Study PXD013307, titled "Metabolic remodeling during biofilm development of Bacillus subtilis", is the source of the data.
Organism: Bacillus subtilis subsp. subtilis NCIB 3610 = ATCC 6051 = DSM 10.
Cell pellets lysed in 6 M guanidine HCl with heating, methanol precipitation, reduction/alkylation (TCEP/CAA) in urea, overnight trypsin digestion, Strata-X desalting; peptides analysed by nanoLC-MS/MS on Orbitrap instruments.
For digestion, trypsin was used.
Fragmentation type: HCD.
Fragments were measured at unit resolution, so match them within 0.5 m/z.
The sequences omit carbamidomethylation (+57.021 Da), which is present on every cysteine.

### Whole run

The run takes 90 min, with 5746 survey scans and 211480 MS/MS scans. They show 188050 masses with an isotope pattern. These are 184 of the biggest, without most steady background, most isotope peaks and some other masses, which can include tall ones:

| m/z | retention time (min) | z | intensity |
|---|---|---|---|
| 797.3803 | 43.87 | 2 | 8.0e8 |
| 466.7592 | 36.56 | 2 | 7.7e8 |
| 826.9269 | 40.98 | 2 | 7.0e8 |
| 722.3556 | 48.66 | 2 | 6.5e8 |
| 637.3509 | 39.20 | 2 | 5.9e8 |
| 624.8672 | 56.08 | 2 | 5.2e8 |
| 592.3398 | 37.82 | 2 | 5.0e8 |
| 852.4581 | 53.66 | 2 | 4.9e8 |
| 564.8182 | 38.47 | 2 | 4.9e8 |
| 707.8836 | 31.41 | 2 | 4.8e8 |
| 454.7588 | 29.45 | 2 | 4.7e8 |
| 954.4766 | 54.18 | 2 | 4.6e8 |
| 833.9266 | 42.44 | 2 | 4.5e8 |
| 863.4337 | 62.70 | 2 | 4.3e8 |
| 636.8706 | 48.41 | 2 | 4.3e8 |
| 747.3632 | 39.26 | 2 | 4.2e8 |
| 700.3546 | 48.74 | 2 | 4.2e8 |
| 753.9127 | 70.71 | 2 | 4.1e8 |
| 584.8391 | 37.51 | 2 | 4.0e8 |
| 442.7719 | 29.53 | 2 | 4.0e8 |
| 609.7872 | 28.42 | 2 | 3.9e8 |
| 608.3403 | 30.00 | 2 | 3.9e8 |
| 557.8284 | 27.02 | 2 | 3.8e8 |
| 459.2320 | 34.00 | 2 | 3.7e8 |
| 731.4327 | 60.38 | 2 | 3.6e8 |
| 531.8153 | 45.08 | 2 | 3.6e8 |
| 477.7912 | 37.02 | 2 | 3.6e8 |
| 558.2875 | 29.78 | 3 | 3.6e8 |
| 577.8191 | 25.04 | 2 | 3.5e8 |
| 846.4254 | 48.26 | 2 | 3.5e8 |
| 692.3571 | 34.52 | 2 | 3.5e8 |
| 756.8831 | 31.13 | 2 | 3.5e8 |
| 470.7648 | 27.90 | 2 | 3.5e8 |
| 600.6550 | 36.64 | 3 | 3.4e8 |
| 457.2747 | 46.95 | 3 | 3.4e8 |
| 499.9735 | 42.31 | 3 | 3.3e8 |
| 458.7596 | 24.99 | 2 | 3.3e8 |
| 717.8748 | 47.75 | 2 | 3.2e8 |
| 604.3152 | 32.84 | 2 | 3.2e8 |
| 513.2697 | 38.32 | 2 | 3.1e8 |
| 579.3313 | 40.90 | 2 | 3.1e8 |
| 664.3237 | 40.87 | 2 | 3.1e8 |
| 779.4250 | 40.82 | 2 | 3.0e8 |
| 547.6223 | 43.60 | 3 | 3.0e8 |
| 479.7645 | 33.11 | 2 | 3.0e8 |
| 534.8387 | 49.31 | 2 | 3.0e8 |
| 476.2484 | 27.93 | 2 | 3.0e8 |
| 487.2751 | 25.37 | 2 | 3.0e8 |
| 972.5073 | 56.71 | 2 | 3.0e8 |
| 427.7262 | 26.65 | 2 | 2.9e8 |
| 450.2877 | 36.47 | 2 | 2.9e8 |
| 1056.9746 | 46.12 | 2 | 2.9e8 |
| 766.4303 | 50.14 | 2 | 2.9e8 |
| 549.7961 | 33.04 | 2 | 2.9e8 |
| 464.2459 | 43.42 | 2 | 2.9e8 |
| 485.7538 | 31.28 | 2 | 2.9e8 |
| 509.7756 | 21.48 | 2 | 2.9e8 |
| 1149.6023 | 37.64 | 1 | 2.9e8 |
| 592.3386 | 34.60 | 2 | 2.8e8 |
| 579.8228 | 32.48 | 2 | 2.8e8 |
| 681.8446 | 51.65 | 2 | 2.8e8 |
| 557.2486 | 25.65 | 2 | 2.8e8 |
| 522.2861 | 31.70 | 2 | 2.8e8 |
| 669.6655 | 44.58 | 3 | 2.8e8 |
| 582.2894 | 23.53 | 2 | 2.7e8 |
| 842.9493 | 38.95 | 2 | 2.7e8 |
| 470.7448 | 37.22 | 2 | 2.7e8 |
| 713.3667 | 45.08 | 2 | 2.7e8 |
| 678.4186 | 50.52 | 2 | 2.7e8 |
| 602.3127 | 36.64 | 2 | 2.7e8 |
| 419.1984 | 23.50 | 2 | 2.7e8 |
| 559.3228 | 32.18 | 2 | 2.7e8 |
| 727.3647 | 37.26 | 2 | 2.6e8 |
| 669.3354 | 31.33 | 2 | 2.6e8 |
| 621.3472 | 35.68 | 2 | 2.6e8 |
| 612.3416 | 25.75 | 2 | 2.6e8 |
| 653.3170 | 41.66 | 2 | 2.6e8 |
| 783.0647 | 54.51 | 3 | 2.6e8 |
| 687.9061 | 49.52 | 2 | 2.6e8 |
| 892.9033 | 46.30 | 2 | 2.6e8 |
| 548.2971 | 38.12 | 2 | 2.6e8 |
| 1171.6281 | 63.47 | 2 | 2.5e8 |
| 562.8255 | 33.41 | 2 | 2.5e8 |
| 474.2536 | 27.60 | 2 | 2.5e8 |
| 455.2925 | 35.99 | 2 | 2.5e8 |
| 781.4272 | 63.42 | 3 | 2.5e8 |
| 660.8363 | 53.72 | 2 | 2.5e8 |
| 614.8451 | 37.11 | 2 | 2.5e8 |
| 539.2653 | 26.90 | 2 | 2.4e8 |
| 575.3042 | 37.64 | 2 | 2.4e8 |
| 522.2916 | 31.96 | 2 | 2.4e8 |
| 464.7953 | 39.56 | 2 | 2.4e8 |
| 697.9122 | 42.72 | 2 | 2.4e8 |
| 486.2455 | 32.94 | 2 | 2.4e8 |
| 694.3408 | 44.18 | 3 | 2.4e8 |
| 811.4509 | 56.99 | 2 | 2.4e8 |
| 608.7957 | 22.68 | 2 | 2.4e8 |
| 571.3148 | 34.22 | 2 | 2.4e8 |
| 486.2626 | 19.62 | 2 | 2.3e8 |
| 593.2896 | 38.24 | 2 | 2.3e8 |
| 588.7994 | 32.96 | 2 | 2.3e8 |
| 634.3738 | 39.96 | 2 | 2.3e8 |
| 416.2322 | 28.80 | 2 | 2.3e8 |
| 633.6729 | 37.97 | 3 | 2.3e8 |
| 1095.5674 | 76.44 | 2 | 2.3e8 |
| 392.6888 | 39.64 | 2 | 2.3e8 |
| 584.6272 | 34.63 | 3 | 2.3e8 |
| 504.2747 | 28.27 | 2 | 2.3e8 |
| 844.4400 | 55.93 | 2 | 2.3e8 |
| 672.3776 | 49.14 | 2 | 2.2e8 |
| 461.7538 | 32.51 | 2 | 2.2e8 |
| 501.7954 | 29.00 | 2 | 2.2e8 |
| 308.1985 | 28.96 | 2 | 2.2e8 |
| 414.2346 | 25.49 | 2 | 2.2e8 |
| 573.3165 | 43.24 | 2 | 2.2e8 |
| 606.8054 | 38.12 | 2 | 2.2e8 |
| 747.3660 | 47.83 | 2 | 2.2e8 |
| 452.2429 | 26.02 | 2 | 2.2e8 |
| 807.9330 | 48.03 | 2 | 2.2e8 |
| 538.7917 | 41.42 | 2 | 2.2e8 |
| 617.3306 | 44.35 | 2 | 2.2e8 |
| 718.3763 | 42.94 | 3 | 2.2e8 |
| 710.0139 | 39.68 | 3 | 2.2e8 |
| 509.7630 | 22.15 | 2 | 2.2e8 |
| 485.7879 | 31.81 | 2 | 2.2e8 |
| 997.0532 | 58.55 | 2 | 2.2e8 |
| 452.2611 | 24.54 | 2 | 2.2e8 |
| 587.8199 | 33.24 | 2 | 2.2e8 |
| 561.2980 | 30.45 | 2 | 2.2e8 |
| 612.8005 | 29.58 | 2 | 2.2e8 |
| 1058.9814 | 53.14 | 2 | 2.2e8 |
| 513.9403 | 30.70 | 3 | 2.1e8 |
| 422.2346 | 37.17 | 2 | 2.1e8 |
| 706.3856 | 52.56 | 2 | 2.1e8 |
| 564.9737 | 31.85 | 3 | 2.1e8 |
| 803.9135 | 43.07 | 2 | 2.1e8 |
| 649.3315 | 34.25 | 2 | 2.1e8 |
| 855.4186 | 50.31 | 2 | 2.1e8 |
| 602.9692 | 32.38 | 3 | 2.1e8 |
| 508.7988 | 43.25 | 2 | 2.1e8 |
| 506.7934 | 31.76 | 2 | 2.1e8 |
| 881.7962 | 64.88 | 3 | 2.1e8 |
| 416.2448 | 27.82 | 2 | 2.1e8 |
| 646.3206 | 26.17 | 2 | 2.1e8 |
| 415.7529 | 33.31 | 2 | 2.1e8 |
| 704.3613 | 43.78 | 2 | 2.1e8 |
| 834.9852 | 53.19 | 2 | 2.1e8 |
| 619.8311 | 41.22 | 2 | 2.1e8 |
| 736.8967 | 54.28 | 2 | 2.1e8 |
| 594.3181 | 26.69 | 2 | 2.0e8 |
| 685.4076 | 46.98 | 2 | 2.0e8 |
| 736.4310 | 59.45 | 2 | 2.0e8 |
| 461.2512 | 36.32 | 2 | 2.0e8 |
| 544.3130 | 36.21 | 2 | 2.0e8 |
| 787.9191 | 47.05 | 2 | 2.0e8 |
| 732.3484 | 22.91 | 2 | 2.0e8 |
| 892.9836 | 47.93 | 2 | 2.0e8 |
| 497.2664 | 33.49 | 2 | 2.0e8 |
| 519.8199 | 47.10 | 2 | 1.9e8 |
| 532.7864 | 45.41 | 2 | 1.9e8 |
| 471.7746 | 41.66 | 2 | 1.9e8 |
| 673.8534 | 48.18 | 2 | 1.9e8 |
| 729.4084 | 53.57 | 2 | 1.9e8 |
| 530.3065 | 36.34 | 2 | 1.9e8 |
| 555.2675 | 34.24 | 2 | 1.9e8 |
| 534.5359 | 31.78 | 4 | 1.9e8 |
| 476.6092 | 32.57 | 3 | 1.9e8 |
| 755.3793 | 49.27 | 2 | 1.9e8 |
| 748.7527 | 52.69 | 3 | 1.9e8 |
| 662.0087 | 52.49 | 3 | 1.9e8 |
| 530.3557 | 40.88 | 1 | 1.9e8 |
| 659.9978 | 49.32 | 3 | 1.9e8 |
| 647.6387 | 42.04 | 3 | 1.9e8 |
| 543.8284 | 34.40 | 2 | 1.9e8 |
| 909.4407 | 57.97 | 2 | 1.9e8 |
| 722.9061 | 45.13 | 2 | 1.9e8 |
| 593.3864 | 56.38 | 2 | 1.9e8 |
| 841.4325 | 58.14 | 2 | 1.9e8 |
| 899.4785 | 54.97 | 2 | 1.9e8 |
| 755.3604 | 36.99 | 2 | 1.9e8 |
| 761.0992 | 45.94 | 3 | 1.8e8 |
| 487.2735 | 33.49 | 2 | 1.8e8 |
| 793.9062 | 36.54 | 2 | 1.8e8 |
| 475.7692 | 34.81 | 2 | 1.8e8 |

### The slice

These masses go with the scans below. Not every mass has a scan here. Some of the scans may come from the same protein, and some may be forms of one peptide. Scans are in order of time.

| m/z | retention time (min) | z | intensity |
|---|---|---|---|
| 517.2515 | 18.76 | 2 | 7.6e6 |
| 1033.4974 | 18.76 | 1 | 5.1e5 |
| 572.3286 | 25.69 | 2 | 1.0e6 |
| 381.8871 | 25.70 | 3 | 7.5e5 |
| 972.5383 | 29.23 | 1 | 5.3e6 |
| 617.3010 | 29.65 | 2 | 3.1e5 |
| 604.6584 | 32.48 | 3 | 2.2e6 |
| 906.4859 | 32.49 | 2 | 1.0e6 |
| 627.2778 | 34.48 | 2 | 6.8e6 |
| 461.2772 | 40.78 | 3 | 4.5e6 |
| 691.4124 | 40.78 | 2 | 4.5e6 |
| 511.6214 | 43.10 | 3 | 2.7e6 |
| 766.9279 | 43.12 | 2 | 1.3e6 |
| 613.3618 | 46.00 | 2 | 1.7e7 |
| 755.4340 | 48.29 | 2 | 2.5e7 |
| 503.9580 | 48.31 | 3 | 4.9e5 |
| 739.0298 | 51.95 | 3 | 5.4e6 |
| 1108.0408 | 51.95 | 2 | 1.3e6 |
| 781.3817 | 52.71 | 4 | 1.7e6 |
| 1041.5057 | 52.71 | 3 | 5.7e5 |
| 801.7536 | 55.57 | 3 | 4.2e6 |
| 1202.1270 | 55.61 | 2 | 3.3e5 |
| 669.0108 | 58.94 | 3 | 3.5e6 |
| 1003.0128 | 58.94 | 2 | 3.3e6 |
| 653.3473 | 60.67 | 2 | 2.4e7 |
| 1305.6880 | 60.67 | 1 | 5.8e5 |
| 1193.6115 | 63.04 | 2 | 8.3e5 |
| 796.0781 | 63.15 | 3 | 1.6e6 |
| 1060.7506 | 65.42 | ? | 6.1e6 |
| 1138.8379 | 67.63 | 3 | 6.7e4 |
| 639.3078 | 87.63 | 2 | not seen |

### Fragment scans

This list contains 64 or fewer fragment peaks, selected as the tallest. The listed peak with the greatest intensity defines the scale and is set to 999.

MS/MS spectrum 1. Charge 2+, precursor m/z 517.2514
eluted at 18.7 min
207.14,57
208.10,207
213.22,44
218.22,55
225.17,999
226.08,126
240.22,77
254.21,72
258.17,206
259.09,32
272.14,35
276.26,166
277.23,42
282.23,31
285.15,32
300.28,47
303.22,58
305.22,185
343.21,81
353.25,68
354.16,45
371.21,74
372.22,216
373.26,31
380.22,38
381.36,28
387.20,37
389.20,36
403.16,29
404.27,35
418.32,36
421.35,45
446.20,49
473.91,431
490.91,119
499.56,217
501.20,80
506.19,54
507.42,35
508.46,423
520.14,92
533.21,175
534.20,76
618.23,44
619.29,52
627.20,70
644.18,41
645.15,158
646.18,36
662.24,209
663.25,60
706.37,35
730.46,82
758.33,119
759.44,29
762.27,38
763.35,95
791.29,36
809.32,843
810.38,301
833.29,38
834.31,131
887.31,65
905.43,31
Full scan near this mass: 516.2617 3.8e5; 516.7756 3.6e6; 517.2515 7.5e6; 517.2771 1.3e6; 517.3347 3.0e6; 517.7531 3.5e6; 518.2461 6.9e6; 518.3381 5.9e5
Top hit: SHFESGIEK
How sure: firm, 99%
Alternatives: none close
From: Uncharacterized oxidoreductase YfjR (yfjR, O34969)
Assigned peaks:
ion	m/z
b2-18	207.14
b2	225.17
y2-18 or y5-18^2+	258.17
y2	276.26
y3-18	371.21
b3	372.22
b3 isotope	373.26
y3	389.20
y4	446.20
y8^2+	473.91
b4	501.20
precursor-18^2+	508.46
y5	533.21
y5 isotope	534.20
b6-18	627.20
b6	645.15
b6 isotope	646.18
y6	662.24
y6 isotope	663.25
b7	758.33
b7 isotope	759.44
y7-18	791.29
y7	809.32
y7 isotope	810.38
b8	887.31

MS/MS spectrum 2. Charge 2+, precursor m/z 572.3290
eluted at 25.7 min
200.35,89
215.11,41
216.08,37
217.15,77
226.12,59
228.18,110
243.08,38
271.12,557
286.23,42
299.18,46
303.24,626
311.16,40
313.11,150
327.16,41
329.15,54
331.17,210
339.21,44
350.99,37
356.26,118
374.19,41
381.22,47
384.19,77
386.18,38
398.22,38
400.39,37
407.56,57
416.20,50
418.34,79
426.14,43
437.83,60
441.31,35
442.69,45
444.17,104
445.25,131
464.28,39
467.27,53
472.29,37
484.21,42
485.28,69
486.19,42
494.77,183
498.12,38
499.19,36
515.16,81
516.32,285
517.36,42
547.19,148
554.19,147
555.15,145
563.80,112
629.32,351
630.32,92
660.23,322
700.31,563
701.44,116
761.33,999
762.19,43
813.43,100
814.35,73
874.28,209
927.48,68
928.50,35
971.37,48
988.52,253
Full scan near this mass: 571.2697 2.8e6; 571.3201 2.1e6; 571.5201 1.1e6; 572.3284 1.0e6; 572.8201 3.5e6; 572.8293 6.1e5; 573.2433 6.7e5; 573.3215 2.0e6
Top hit: DTNLALAAAKR
How sure: firm, 99%
Alternatives: none close
From: Uncharacterized oxidoreductase YfjR (yfjR, O34969)
Assigned peaks:
ion	m/z
b2	217.15
y2-17	286.23
y2	303.24
b3-18	313.11
b3	331.17
y3-18	356.26
y3	374.19
a4	416.20
b4-18	426.14
b4	444.17
y4	445.25
y9^2+	464.28
b5-17	498.12
b5	515.16
y5	516.32
y5 isotope	517.36
y6	629.32
y6 isotope	630.32
y7	700.31
y7 isotope	701.44
y8	813.43
y9	927.48
y9 isotope	928.50

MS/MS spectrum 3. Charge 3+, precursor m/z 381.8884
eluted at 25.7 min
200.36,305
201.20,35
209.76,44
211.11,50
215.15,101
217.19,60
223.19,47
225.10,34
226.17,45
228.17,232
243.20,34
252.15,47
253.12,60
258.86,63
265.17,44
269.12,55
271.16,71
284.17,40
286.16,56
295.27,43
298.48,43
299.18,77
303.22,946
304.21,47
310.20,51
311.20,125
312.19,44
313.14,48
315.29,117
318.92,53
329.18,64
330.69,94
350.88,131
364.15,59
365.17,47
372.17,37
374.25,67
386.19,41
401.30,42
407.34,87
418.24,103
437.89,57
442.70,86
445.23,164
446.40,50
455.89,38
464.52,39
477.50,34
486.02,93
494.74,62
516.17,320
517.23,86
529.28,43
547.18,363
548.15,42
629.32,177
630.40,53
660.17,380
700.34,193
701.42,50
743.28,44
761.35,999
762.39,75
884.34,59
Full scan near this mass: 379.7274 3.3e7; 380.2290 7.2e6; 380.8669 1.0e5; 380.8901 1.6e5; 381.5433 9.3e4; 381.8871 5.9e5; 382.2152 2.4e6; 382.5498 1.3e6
Same neutral mass as scan 2, in a different charge state and at about the same time. Recurring here: scan 2's y2, y3, y4, y5, y6 and y7.
Top hit: DTNLALAAAKR
How sure: firm, 99%
Alternatives: none close
From: Uncharacterized oxidoreductase YfjR (yfjR, O34969)
Assigned peaks:
ion	m/z
y2	303.22
y6^2+	315.29
y7^2+	350.88
y3	374.25
y8^2+	407.34
y4	445.23
y4 isotope	446.40
y5	516.17
y5 isotope	517.23
y6	629.32
y6 isotope	630.40
y7	700.34
y7 isotope	701.42

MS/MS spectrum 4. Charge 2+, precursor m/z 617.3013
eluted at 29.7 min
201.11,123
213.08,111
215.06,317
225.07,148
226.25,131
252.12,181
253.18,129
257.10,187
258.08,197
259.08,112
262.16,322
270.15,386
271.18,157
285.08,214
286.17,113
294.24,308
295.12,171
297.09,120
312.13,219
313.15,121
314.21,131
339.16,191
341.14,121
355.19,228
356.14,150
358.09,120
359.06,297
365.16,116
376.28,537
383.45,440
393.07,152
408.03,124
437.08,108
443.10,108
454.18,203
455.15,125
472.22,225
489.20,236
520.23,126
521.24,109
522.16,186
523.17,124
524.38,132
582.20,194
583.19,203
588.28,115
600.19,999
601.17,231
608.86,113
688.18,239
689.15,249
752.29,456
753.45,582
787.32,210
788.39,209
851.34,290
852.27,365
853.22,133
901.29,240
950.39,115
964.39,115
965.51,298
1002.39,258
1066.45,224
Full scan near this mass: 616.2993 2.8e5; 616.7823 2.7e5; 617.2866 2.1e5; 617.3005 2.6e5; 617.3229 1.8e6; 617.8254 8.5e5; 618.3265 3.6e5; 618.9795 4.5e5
Top hit: unknown

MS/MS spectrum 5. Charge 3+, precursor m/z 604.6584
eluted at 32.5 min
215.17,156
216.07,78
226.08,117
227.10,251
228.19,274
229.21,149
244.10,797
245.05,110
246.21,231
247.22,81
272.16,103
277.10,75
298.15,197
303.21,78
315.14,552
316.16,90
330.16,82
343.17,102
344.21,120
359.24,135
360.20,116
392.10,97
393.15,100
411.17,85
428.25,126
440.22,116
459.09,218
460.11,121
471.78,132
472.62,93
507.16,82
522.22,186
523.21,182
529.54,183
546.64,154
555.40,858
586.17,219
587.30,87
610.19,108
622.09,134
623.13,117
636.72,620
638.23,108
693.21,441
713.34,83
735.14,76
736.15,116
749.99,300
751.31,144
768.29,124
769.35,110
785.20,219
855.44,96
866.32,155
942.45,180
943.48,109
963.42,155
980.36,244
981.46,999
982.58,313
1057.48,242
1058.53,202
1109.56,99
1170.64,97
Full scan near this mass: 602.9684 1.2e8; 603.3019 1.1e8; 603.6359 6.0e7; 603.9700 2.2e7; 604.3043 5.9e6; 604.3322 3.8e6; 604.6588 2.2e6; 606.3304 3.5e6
Top hit: DQALITLDSSGTGLHKR
How sure: firm, 99%
Alternatives: none close
From: Putative RNA methyltransferase YpsC (ypsC, P50840)
Assigned peaks:
ion	m/z
b2-18	226.08
b2-17	227.10
b2	244.10
y4^2+	277.10
b3-17	298.15
y2	303.21
b3	315.14
b4-17	411.17
b4 or y8^2+	428.25
y3	440.22
y9^2+	471.78
y10^2+	529.54
y11^2+	586.17
y5	610.19
y12^2+	636.72
y13^2+	693.21
y7	768.29
y15^2+	785.20
y8	855.44
y9	942.45
y9 isotope	943.48
y10	1057.48
y10 isotope	1058.53
y11	1170.64

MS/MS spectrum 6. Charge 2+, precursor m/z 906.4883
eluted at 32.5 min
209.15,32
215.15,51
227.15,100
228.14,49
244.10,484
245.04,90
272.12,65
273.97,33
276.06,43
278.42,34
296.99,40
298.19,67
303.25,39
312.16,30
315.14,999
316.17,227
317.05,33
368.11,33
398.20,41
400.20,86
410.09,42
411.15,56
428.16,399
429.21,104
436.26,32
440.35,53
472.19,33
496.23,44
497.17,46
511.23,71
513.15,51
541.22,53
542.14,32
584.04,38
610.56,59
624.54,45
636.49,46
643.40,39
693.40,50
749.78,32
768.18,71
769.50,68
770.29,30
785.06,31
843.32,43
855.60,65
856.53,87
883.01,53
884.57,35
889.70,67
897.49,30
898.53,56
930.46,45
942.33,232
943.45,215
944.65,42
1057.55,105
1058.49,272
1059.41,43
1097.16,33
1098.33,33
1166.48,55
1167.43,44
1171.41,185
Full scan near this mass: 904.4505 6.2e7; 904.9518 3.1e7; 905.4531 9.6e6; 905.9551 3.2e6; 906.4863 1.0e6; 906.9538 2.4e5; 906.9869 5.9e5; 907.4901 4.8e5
Same neutral mass as scan 5, at another charge and at about the same time. Shared peaks include that scan's b2, b3, y2, y3, y5, y8, y9 and y10.
Top hit: DQALITLDSSGTGLHKR
How sure: firm, 99%
Alternatives: none close
From: Putative RNA methyltransferase YpsC (ypsC, P50840)
Assigned peaks:
ion	m/z
b2-17	227.15
b2	244.10
b3-18	296.99
b3-17	298.19
y2	303.25
b3	315.14
a4	400.20
b4-18	410.09
b4-17	411.15
b4	428.16
b4 isotope	429.21
y3	440.35
b5	541.22
y5	610.56
y8	855.60
y9	942.33
y10	1057.55

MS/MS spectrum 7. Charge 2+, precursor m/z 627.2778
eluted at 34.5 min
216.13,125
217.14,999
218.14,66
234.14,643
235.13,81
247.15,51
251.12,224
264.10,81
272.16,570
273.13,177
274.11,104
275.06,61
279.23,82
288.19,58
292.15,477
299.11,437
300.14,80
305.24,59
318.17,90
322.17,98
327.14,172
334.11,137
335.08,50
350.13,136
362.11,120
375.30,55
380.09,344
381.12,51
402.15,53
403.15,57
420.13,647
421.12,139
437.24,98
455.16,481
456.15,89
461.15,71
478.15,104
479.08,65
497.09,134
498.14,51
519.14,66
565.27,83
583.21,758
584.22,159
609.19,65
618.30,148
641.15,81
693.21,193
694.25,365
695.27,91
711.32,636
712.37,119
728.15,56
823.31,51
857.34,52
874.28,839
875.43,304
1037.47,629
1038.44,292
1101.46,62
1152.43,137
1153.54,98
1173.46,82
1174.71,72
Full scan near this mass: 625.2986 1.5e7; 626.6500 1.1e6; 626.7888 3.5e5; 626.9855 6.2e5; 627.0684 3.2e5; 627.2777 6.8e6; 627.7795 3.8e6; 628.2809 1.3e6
Top hit: TDYYQYWSK
How sure: firm, 99%
Alternatives: none close
From: Putative RNA methyltransferase YpsC (ypsC, P50840)
Assigned peaks:
ion	m/z
y2-18	216.13
b2	217.14
y2	234.14
y4^2+	292.15
b3-18	362.11
b3	380.09
b3 isotope	381.12
y3-18	402.15
y3-17	403.15
y3	420.13
y3 isotope	421.12
y7^2+	519.14
y4-18	565.27
y4	583.21
y4 isotope	584.22
precursor-18^2+	618.30
y5-18	693.21
y5-17	694.25
y5-17 isotope	695.27
y5	711.32
y5 isotope	712.37
y6-17	857.34
y6	874.28
y6 isotope	875.43
y7	1037.47
y7 isotope	1038.44
y8	1152.43
y8 isotope	1153.54

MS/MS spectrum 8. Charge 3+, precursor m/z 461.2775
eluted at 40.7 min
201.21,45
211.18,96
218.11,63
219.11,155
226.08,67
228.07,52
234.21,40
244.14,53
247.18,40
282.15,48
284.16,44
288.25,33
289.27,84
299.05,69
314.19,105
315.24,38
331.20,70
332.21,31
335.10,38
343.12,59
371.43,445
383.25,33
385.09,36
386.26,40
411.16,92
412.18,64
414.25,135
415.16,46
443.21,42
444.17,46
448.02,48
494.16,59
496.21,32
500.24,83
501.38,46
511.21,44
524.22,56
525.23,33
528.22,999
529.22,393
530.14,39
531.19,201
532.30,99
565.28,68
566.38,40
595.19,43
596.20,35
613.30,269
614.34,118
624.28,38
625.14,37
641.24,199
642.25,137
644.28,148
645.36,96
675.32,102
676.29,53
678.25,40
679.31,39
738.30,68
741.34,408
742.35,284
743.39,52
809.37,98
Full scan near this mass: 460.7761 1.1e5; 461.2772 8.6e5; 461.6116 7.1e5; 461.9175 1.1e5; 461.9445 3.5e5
Top hit: RVSANLPLAELAK
How sure: firm, 99%
Alternatives: none close
From: Uncharacterized oxidoreductase YfjR (yfjR, O34969)
Assigned peaks:
ion	m/z
y2	218.11
a2	228.07
y3	331.20
b3	343.12
y7^2+	371.43
b4	414.25
b4 isotope	415.16
a5	500.24
b5	528.22
b5 isotope	529.22
y5	531.19
y12^2+	613.30
b6	641.24
y6	644.28
b7	738.30
y7	741.34

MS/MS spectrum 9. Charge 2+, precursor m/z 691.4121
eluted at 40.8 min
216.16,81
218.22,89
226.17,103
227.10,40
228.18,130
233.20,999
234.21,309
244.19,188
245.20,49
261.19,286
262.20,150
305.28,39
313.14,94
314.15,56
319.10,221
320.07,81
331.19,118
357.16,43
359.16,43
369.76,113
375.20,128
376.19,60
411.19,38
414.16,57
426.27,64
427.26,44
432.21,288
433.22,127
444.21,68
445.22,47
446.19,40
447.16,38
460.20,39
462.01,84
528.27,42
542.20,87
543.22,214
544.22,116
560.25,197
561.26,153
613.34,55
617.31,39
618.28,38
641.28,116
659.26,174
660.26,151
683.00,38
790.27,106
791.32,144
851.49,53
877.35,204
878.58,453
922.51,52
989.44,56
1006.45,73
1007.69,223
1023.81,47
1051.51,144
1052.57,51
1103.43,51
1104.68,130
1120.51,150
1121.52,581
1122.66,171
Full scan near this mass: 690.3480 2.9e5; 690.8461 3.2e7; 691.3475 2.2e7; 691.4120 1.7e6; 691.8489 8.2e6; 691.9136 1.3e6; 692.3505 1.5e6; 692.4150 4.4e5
Same neutral mass as scan 8, in a different charge state and at about the same time. Recurring here: scan 8's b4, b5, b6, y2 and y3.
Top hit: RVSANLPLAELAK
How sure: good, 90%
Alternatives: none close
From: Uncharacterized oxidoreductase YfjR (yfjR, O34969)
Assigned peaks:
ion	m/z
y2	218.22
a2	228.18
y3-18	313.14
y3	331.19
b7^2+	369.76
b4	414.16
y4	460.20
b9^2+	462.01
b5	528.27
b6	641.28
b8	851.49
b9	922.51
b10	1051.51
b10 isotope	1052.57

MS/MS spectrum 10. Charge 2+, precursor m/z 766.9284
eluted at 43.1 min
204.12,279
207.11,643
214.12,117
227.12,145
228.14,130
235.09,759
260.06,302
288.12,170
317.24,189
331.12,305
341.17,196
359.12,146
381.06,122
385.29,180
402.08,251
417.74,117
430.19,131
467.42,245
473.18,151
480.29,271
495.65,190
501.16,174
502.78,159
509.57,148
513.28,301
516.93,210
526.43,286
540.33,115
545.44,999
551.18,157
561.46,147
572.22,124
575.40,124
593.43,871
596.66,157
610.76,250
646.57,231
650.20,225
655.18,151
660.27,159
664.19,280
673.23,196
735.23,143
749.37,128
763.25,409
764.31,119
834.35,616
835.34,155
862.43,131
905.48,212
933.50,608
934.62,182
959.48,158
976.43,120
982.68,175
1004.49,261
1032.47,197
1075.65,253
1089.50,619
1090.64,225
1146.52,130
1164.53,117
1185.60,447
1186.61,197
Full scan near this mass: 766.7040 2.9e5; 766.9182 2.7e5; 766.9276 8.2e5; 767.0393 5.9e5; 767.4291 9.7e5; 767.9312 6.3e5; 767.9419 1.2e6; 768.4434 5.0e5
Top hit: SFIPENGKFPVIGK
How sure: firm, 99%
Alternatives: none close
From: Putative RNA methyltransferase YpsC (ypsC, P50840)
Assigned peaks:
ion	m/z
y2	204.12
a2	207.11
b2	235.09
y3	317.24
y9^2+	480.29
y5	513.28
y11^2+	593.43
y6 or a6	660.27
y9	959.48
y11	1185.60
y11 isotope	1186.61

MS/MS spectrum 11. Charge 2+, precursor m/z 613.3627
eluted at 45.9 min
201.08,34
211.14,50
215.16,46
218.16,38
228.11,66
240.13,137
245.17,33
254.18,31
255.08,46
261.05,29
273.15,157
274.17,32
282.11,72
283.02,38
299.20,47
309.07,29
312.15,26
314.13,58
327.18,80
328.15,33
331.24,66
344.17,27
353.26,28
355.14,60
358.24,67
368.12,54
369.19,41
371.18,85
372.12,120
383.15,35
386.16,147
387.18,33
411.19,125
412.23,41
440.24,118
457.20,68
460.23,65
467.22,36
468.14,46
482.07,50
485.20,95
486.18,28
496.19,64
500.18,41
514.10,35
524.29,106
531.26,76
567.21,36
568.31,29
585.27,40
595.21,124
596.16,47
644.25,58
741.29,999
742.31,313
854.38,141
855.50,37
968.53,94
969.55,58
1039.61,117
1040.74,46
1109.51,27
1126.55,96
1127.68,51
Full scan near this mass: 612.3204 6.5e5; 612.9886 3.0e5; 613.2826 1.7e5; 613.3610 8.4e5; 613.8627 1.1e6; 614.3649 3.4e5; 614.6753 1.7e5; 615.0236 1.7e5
Compared with scan 9, this peptide measures about 156.10 Da lighter. The peaks in common include that scan's y2, y3 and y4. Shifted by that mass: scan 9's b5 to 372.12 (b4 here), b6 to 485.20 (b5 here).
Top hit: VSANLPLAELAK
How sure: firm, 99%
Alternatives: none close
From: Uncharacterized oxidoreductase YfjR (yfjR, O34969)
Assigned peaks:
ion	m/z
y2-17	201.08
y2	218.16
b3-18	240.13
y3	331.24
a4	344.17
b4-17	355.14
y7^2+	371.18
b4	372.12
a5	457.20
y4	460.23
b5-18	467.22
b5-17	468.14
b5	485.20
b5 isotope	486.18
y5	531.26
y6	644.25
y7	741.29
y7 isotope	742.31
y8	854.38
y8 isotope	855.50
y9	968.53
y9 isotope	969.55
y10	1039.61
y10 isotope	1040.74
y11-17	1109.51
y11	1126.55
y11 isotope	1127.68

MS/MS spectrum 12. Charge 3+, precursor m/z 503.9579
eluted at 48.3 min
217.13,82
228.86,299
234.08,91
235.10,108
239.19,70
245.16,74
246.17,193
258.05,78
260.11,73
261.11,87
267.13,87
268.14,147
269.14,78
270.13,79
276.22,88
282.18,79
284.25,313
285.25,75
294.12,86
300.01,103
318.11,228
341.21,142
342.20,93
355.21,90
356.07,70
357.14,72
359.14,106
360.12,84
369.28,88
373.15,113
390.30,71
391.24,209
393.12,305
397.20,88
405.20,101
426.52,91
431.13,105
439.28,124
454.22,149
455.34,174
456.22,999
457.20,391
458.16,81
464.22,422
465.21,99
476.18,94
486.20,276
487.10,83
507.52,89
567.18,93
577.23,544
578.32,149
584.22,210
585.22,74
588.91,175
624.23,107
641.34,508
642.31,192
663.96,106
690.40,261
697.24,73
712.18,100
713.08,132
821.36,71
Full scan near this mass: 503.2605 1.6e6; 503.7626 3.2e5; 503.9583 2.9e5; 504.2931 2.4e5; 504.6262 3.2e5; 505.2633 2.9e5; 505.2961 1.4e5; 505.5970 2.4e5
Top hit: IAVIGLGNMGQPIAR
How sure: firm, 99%
Alternatives: none close
From: Uncharacterized oxidoreductase YfjR (yfjR, O34969)
Assigned peaks:
ion	m/z
y2	246.17
b3	284.25
y3-18	341.21
y3	359.14
b4	397.20
b5	454.22
y4	456.22
y4 isotope	457.20
b10^2+	464.22
y5	584.22
y5 isotope	585.22
y6	641.34
y6 isotope	642.31

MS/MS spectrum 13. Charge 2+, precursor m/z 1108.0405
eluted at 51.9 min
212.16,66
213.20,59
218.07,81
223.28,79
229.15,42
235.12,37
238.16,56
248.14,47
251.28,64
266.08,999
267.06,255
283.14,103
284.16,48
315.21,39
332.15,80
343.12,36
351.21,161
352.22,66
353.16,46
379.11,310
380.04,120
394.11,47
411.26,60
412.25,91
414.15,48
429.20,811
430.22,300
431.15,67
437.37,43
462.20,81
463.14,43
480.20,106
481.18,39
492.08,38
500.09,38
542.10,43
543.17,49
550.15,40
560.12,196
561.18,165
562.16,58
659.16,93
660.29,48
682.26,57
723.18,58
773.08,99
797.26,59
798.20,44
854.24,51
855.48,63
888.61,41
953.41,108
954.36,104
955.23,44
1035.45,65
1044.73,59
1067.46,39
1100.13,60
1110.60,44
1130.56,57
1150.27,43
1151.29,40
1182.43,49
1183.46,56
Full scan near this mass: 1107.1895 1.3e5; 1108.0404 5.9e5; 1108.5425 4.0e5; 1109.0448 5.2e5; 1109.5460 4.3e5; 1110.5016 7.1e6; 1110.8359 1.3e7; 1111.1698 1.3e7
Top hit: AGHITSDDGVLDFDIVMPNAK
How sure: firm, 99%
Alternatives: none close
From: Organic hydroperoxide resistance protein OhrB (ohrB, P80242)
Assigned peaks:
ion	m/z
y2	218.07
a3	238.16
b3-18	248.14
b3	266.08
y3-17	315.21
y3	332.15
a4	351.21
b4	379.11
y4-18	411.26
y4-17	412.25
y4	429.20
y4 isotope	430.22
b5-18	462.20
b5	480.20
b5 isotope	481.18
y5-17	543.17
y5	560.12
y6	659.16
y6 isotope	660.29
b7	682.26
b8	797.26
b9	854.24
b10	953.41

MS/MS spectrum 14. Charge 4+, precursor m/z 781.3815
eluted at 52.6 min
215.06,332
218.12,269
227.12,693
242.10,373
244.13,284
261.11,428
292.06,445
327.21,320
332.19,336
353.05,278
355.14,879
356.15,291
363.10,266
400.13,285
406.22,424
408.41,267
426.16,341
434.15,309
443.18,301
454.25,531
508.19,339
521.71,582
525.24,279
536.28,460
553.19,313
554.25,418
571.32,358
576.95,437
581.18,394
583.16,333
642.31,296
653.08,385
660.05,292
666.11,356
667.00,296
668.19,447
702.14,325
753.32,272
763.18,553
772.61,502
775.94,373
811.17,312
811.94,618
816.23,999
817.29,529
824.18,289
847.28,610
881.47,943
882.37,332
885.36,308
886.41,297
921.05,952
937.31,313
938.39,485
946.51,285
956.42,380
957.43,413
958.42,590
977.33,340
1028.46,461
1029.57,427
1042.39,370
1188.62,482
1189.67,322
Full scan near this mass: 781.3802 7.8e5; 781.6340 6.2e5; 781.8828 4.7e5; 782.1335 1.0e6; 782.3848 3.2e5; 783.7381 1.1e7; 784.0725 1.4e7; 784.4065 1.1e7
Top hit: KEGQTGTNPEQLFAAGYAACFGGALEHVAK
How sure: firm, 99%
Alternatives: none close
From: Organic hydroperoxide resistance protein OhrB (ohrB, P80242)
Assigned peaks:
ion	m/z
y2	218.12
b4	443.18
y4	454.25
b10^2+	521.71
y5	583.16
b12^2+	642.31
y15^2+	775.94
b8	816.23
b8 isotope	817.29
y8	824.18
y17^2+	847.28
y9	881.47
y9 isotope	882.37
y19^2+	977.33
y10	1028.46
b10	1042.39
y11	1188.62
y11 isotope	1189.67

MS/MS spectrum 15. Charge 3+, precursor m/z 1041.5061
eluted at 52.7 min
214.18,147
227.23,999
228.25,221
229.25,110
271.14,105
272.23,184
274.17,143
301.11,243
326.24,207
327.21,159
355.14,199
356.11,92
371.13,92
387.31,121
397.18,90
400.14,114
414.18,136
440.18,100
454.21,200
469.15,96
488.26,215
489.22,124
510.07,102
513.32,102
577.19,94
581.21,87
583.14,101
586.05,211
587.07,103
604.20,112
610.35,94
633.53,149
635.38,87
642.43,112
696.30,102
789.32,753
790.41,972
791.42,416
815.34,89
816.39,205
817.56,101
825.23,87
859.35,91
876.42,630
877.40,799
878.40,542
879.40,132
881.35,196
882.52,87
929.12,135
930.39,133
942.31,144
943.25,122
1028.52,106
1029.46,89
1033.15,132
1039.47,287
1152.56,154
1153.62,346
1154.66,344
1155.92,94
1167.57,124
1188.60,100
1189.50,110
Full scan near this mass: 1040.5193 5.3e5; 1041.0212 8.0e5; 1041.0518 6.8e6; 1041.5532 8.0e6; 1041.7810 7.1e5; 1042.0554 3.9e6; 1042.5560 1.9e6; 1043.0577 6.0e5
Same neutral mass as scan 14, at another charge and at about the same time. The peaks in common include that scan's b8, b12^2+, y4, y9, y10 and y11.
Top hit: KEGQTGTNPEQLFAAGYAACFGGALEHVAK
How sure: good, 90%
Alternatives: none close
From: Organic hydroperoxide resistance protein OhrB (ohrB, P80242)
Assigned peaks:
ion	m/z
b6^2+	301.11
y4	454.21
y5 or b6-18	583.14
b12^2+	642.43
y6	696.30
b16^2+	815.34
b8	816.39
b8 isotope	817.56
y9	881.35
y9 isotope	882.52
y10	1028.52
b11-18	1152.56
y11	1188.60

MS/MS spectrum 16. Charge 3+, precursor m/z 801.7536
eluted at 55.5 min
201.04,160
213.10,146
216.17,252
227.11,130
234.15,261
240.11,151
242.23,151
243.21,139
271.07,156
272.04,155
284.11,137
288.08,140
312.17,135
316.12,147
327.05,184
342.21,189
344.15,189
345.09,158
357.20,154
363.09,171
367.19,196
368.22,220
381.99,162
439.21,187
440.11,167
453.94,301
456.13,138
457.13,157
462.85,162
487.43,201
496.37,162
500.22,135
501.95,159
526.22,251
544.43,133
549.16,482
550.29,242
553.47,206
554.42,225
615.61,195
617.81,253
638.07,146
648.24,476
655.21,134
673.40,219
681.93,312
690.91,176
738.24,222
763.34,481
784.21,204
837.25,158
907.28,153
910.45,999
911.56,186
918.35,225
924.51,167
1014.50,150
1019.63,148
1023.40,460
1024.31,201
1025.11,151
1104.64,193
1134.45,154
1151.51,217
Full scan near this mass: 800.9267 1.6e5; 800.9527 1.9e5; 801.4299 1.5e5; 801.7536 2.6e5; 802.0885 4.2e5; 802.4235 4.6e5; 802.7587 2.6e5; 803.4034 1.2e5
Top hit: QAAKPLLDSLSQQIFDVGEESK
How sure: firm, 99%
Alternatives: none close
From: Uncharacterized oxidoreductase YfjR (yfjR, O34969)
Assigned peaks:
ion	m/z
y2	234.15
b3	271.07
y3	363.09
b9^2+	462.85
b5	496.37
y5	549.16
b12-18^2+	617.81
y6	648.24
b13-18^2+	681.93
b13^2+	690.91
y7	763.34
y8	910.45
y8 isotope	911.56
b9	924.51
y9	1023.40
y9 isotope	1024.31
y10-17	1134.45
y10	1151.51

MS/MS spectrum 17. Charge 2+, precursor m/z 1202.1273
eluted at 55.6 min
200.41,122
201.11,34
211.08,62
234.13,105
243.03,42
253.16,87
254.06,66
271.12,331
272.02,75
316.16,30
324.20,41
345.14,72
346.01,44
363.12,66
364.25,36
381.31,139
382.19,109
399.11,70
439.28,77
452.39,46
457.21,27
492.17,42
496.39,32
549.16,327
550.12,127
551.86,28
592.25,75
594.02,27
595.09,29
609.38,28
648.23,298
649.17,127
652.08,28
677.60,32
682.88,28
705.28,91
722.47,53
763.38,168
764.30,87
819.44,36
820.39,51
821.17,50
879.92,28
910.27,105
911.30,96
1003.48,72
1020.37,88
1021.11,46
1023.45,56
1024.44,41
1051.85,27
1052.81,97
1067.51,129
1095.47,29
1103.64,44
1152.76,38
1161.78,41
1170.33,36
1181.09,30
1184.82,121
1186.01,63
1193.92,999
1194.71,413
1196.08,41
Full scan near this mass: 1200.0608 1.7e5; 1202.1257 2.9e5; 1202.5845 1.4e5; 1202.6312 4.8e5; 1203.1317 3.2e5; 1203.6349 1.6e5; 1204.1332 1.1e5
The same neutral mass as scan 16, in a different charge state and at about the same time. Recurring here: scan 16's b5, y2, y3, y5, y6, y7, y8 and y9.
Top hit: QAAKPLLDSLSQQIFDVGEESK
How sure: firm, 99%
Alternatives: none close
From: Uncharacterized oxidoreductase YfjR (yfjR, O34969)
Assigned peaks:
ion	m/z
y2	234.13
a3	243.03
b3-18	253.16
b3	271.12
y3-18	345.14
y3	363.12
b4-18	381.31
b4	399.11
y4	492.17
b5	496.39
y5	549.16
y5 isotope	550.12
b6-17	592.25
b6	609.38
y6	648.23
y6 isotope	649.17
b7-17	705.28
b7	722.47
y7	763.38
y7 isotope	764.30
b8-18	819.44
b8-17	820.39
y8	910.27
b10-17	1020.37
y9	1023.45
y9 isotope	1024.44
y19^2+	1067.51
precursor-17^2+	1193.92

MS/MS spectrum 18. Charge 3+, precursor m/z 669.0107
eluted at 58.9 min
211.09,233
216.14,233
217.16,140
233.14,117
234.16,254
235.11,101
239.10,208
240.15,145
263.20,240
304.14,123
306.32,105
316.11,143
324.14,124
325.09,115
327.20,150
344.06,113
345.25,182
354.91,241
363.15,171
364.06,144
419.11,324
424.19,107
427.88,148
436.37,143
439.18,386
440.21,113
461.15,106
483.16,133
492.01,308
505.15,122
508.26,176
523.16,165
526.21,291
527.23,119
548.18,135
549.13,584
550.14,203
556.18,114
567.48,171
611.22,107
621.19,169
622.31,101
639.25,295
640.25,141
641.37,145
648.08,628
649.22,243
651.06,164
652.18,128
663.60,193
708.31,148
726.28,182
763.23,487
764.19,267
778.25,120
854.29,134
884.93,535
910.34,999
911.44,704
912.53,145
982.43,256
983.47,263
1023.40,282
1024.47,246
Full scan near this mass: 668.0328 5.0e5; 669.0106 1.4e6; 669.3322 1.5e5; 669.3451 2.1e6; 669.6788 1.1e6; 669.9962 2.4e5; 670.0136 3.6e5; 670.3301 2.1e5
Against scan 16, this peptide measures about 398.23 Da lighter. Recurring here: that scan's y2, y3, y5, y6, y7, y8 and y9. Shifted by that mass: scan 16's b9 to 526.21 (b5 here).
Top hit: PLLDSLSQQIFDVGEESK
How sure: firm, 99%
Alternatives: none close
From: Uncharacterized oxidoreductase YfjR (yfjR, O34969)
Assigned peaks:
ion	m/z
b2	211.09
y2	234.16
b3	324.14
y3	363.15
b4	439.18
b4 isotope	440.21
y4 or b9^2+	492.01
b5	526.21
b5 isotope	527.23
b10^2+	548.18
y5	549.13
y5 isotope	550.14
b6	639.25
y6	648.08
y6 isotope	649.22
b7-18	708.31
b7	726.28
y7	763.23
y7 isotope	764.19
b8	854.29
y8	910.34
y8 isotope	911.44
b9	982.43
y9	1023.40

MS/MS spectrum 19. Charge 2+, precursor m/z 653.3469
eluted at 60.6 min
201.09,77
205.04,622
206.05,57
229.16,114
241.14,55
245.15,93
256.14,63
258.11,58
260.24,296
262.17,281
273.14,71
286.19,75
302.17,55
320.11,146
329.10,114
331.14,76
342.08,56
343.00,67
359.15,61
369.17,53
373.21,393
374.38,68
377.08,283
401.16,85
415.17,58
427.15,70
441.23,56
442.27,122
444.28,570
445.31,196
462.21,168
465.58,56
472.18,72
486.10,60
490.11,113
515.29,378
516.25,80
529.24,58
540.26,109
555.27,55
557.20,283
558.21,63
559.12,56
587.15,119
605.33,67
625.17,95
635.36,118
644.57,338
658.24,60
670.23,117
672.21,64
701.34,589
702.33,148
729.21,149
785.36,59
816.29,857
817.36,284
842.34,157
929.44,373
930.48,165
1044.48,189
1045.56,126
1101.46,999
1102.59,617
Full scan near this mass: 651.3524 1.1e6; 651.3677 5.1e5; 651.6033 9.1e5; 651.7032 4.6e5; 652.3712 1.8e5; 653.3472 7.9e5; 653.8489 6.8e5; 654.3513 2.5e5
Top hit: GFGDLDWAALIK
How sure: firm, 99%
Alternatives: none close
From: Uncharacterized oxidoreductase YfjR (yfjR, O34969)
Assigned peaks:
ion	m/z
b2	205.04
y2	260.24
b3	262.17
b4-18	359.15
y3	373.21
y3 isotope	374.38
b4	377.08
y4-17	427.15
y4	444.28
y4 isotope	445.31
a5	462.21
b5-18	472.18
b5	490.11
y5	515.29
y5 isotope	516.25
b6-18	587.15
b6	605.33
precursor-18^2+	644.57
y6	701.34
y6 isotope	702.33
y7	816.29
y7 isotope	817.36
y8	929.44
y8 isotope	930.48
y9	1044.48
y9 isotope	1045.56
y10	1101.46
y10 isotope	1102.59

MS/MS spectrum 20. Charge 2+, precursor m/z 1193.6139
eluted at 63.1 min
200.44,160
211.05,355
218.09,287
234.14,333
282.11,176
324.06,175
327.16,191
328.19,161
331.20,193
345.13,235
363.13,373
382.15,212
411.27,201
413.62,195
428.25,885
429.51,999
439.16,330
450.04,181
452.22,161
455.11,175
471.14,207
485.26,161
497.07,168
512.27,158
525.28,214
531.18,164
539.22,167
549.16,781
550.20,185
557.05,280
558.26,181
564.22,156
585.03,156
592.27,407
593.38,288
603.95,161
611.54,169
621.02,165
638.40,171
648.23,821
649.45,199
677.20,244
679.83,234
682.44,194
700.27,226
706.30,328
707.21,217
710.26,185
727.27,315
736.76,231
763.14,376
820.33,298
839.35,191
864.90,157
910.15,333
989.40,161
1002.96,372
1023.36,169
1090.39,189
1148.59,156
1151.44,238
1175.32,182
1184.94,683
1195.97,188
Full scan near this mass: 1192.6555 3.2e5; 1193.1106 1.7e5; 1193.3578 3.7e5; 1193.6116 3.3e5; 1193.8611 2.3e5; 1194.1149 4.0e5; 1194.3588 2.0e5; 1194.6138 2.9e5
Relative to scan 16, this peptide measures about 17.03 Da lighter. Recurring here: scan 16's y2, y3, y5, y6, y7, y8, y9 and y10. Moved by the same mass, divided by the ion's charge: scan 16's b13^2+ to 682.44.
Top hit: (pyro)-QAAKPLLDSLSQQIFDVGEESK
How sure: firm, 99%
Alternatives: none close
From: Uncharacterized oxidoreductase YfjR (yfjR, O34969)
Assigned peaks:
ion	m/z
y2	234.14
y3-18	345.13
y3	363.13
b4	382.15
y5-18	531.18
y5	549.16
y5 isotope	550.20
a6	564.22
b6	592.27
y6	648.23
b13^2+	682.44
y7	763.14
b8	820.33
y8	910.15
y18^2+	1002.96
y9	1023.36
b11-17	1090.39
y10	1151.44
precursor-18^2+	1184.94

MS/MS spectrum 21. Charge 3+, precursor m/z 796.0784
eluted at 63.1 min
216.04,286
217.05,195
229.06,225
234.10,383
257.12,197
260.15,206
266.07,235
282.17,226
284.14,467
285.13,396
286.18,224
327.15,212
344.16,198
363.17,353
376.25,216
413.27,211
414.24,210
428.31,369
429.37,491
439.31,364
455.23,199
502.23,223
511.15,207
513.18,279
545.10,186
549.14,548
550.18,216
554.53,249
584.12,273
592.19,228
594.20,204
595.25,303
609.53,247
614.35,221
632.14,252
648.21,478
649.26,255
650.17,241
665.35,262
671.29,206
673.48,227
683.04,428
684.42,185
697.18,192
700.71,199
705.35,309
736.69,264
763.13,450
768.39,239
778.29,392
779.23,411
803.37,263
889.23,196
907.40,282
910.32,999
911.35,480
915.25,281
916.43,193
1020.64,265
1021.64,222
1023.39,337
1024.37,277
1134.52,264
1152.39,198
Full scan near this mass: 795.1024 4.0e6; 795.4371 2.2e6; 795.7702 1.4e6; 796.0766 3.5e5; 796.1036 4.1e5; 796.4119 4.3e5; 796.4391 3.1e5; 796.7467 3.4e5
Same neutral mass as scan 20, in a different charge state and at about the same time. The peaks in common include scan 20's b6, y2, y3, y5, y6, y7, y8 and y9.
Top hit: (pyro)-QAAKPLLDSLSQQIFDVGEESK
How sure: firm, 99%
Alternatives: none close
From: Uncharacterized oxidoreductase YfjR (yfjR, O34969)
Assigned peaks:
ion	m/z
y2-18	216.04
y2	234.10
y3	363.17
y5	549.14
y5 isotope	550.18
b11^2+	554.53
b6	592.19
y6	648.21
y6 isotope	649.26
b13-18^2+	673.48
b7	705.35
y7	763.13
b8-17 or b15-18^2+	803.37
b9	907.40
y8	910.32
y8 isotope	911.35
y9	1023.39
y9 isotope	1024.37

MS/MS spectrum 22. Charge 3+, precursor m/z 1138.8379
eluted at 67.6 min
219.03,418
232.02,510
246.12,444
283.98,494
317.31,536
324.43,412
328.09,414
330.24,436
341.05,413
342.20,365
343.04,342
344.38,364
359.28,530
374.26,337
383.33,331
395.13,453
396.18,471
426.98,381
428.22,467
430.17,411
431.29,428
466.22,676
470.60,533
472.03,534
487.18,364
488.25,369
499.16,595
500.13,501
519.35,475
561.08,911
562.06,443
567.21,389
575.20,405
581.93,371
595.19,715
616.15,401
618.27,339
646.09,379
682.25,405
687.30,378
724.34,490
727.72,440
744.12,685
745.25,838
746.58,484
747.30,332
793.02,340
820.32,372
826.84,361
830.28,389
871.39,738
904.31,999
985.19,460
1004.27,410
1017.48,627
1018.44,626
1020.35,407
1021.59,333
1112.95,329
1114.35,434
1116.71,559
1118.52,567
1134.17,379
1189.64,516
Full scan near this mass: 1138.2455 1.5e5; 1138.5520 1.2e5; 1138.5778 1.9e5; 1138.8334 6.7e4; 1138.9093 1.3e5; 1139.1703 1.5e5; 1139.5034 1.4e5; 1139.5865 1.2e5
Top hit: EMGQAFEPLDTWSVYMLTSNENFEEAYGR
How sure: good, 90%
Alternatives: none close
From: Putative RNA methyltransferase YpsC (ypsC, P50840)
Assigned peaks:
ion	m/z
y2	232.02
y3	395.13
y4	466.22
y5	595.19
y6	724.34
y7	871.39
y9	1114.35
b10	1118.52

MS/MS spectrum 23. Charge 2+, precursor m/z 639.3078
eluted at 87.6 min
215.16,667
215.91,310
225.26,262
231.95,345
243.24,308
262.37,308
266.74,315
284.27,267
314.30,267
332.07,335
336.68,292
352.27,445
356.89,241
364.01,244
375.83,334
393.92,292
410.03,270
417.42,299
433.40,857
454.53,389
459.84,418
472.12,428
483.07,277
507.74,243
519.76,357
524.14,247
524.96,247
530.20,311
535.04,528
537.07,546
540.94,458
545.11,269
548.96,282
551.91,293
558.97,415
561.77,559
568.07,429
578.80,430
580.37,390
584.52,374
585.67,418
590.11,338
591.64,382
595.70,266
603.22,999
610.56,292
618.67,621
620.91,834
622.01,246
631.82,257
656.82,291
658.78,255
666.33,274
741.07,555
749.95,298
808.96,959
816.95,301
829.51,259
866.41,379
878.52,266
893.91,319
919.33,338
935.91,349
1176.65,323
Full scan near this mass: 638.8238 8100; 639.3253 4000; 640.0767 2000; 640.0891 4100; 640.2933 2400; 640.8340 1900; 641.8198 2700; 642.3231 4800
Top hit: no peptide assigned

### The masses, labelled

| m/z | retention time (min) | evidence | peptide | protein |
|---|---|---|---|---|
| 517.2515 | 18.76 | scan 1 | SHFESGIEK | yfjR |
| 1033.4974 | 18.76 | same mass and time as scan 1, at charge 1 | SHFESGIEK | yfjR |
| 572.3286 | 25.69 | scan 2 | DTNLALAAAKR | yfjR |
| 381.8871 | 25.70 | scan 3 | DTNLALAAAKR | yfjR |
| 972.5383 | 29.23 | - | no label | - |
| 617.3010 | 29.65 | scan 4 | no label | - |
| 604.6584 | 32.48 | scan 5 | DQALITLDSSGTGLHKR | ypsC |
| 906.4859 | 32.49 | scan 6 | DQALITLDSSGTGLHKR | ypsC |
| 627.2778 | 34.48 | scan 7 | TDYYQYWSK | ypsC |
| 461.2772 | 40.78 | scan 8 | RVSANLPLAELAK | yfjR |
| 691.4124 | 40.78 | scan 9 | RVSANLPLAELAK | yfjR |
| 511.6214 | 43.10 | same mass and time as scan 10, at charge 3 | SFIPENGKFPVIGK | ypsC |
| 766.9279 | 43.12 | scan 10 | SFIPENGKFPVIGK | ypsC |
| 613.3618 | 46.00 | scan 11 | VSANLPLAELAK | yfjR |
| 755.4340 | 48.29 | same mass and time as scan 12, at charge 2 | IAVIGLGNMGQPIAR | yfjR |
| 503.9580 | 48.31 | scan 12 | IAVIGLGNMGQPIAR | yfjR |
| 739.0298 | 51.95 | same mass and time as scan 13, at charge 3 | AGHITSDDGVLDFDIVMPNAK | ohrB |
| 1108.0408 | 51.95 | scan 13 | AGHITSDDGVLDFDIVMPNAK | ohrB |
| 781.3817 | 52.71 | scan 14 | KEGQTGTNPEQLFAAGYAACFGGALEHVAK | ohrB |
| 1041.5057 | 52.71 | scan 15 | KEGQTGTNPEQLFAAGYAACFGGALEHVAK | ohrB |
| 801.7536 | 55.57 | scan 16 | QAAKPLLDSLSQQIFDVGEESK | yfjR |
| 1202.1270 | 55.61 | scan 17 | QAAKPLLDSLSQQIFDVGEESK | yfjR |
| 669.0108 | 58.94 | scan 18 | PLLDSLSQQIFDVGEESK | yfjR |
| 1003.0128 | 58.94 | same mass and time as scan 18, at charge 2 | PLLDSLSQQIFDVGEESK | yfjR |
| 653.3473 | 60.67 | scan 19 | GFGDLDWAALIK | yfjR |
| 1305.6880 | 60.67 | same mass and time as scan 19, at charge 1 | GFGDLDWAALIK | yfjR |
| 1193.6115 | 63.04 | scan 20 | (pyro)-QAAKPLLDSLSQQIFDVGEESK | yfjR |
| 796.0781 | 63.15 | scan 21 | (pyro)-QAAKPLLDSLSQQIFDVGEESK | yfjR |
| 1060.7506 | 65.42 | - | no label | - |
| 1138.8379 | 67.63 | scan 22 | EMGQAFEPLDTWSVYMLTSNENFEEAYGR | ypsC |
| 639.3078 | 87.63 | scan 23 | no label | - |

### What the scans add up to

- Scans 1, 2, 3, 8, 9, 11, 12, 16, 17, 18, 19, 20 and 21: 8 peptides of Uncharacterized oxidoreductase YfjR (yfjR, O34969). These scans cover residues 3-17, 144-165 and 240-283 of its 286 residues.
- Scans 5, 6, 7, 10 and 22: 4 peptides of Putative RNA methyltransferase YpsC (ypsC, P50840). These scans cover residues 84-97, 148-164, 323-351 and 366-374 of its 385 residues.
- Scans 13, 14 and 15: 2 peptides of Organic hydroperoxide resistance protein OhrB (ohrB, P80242). These scans cover residues 15-65 of its 136 residues.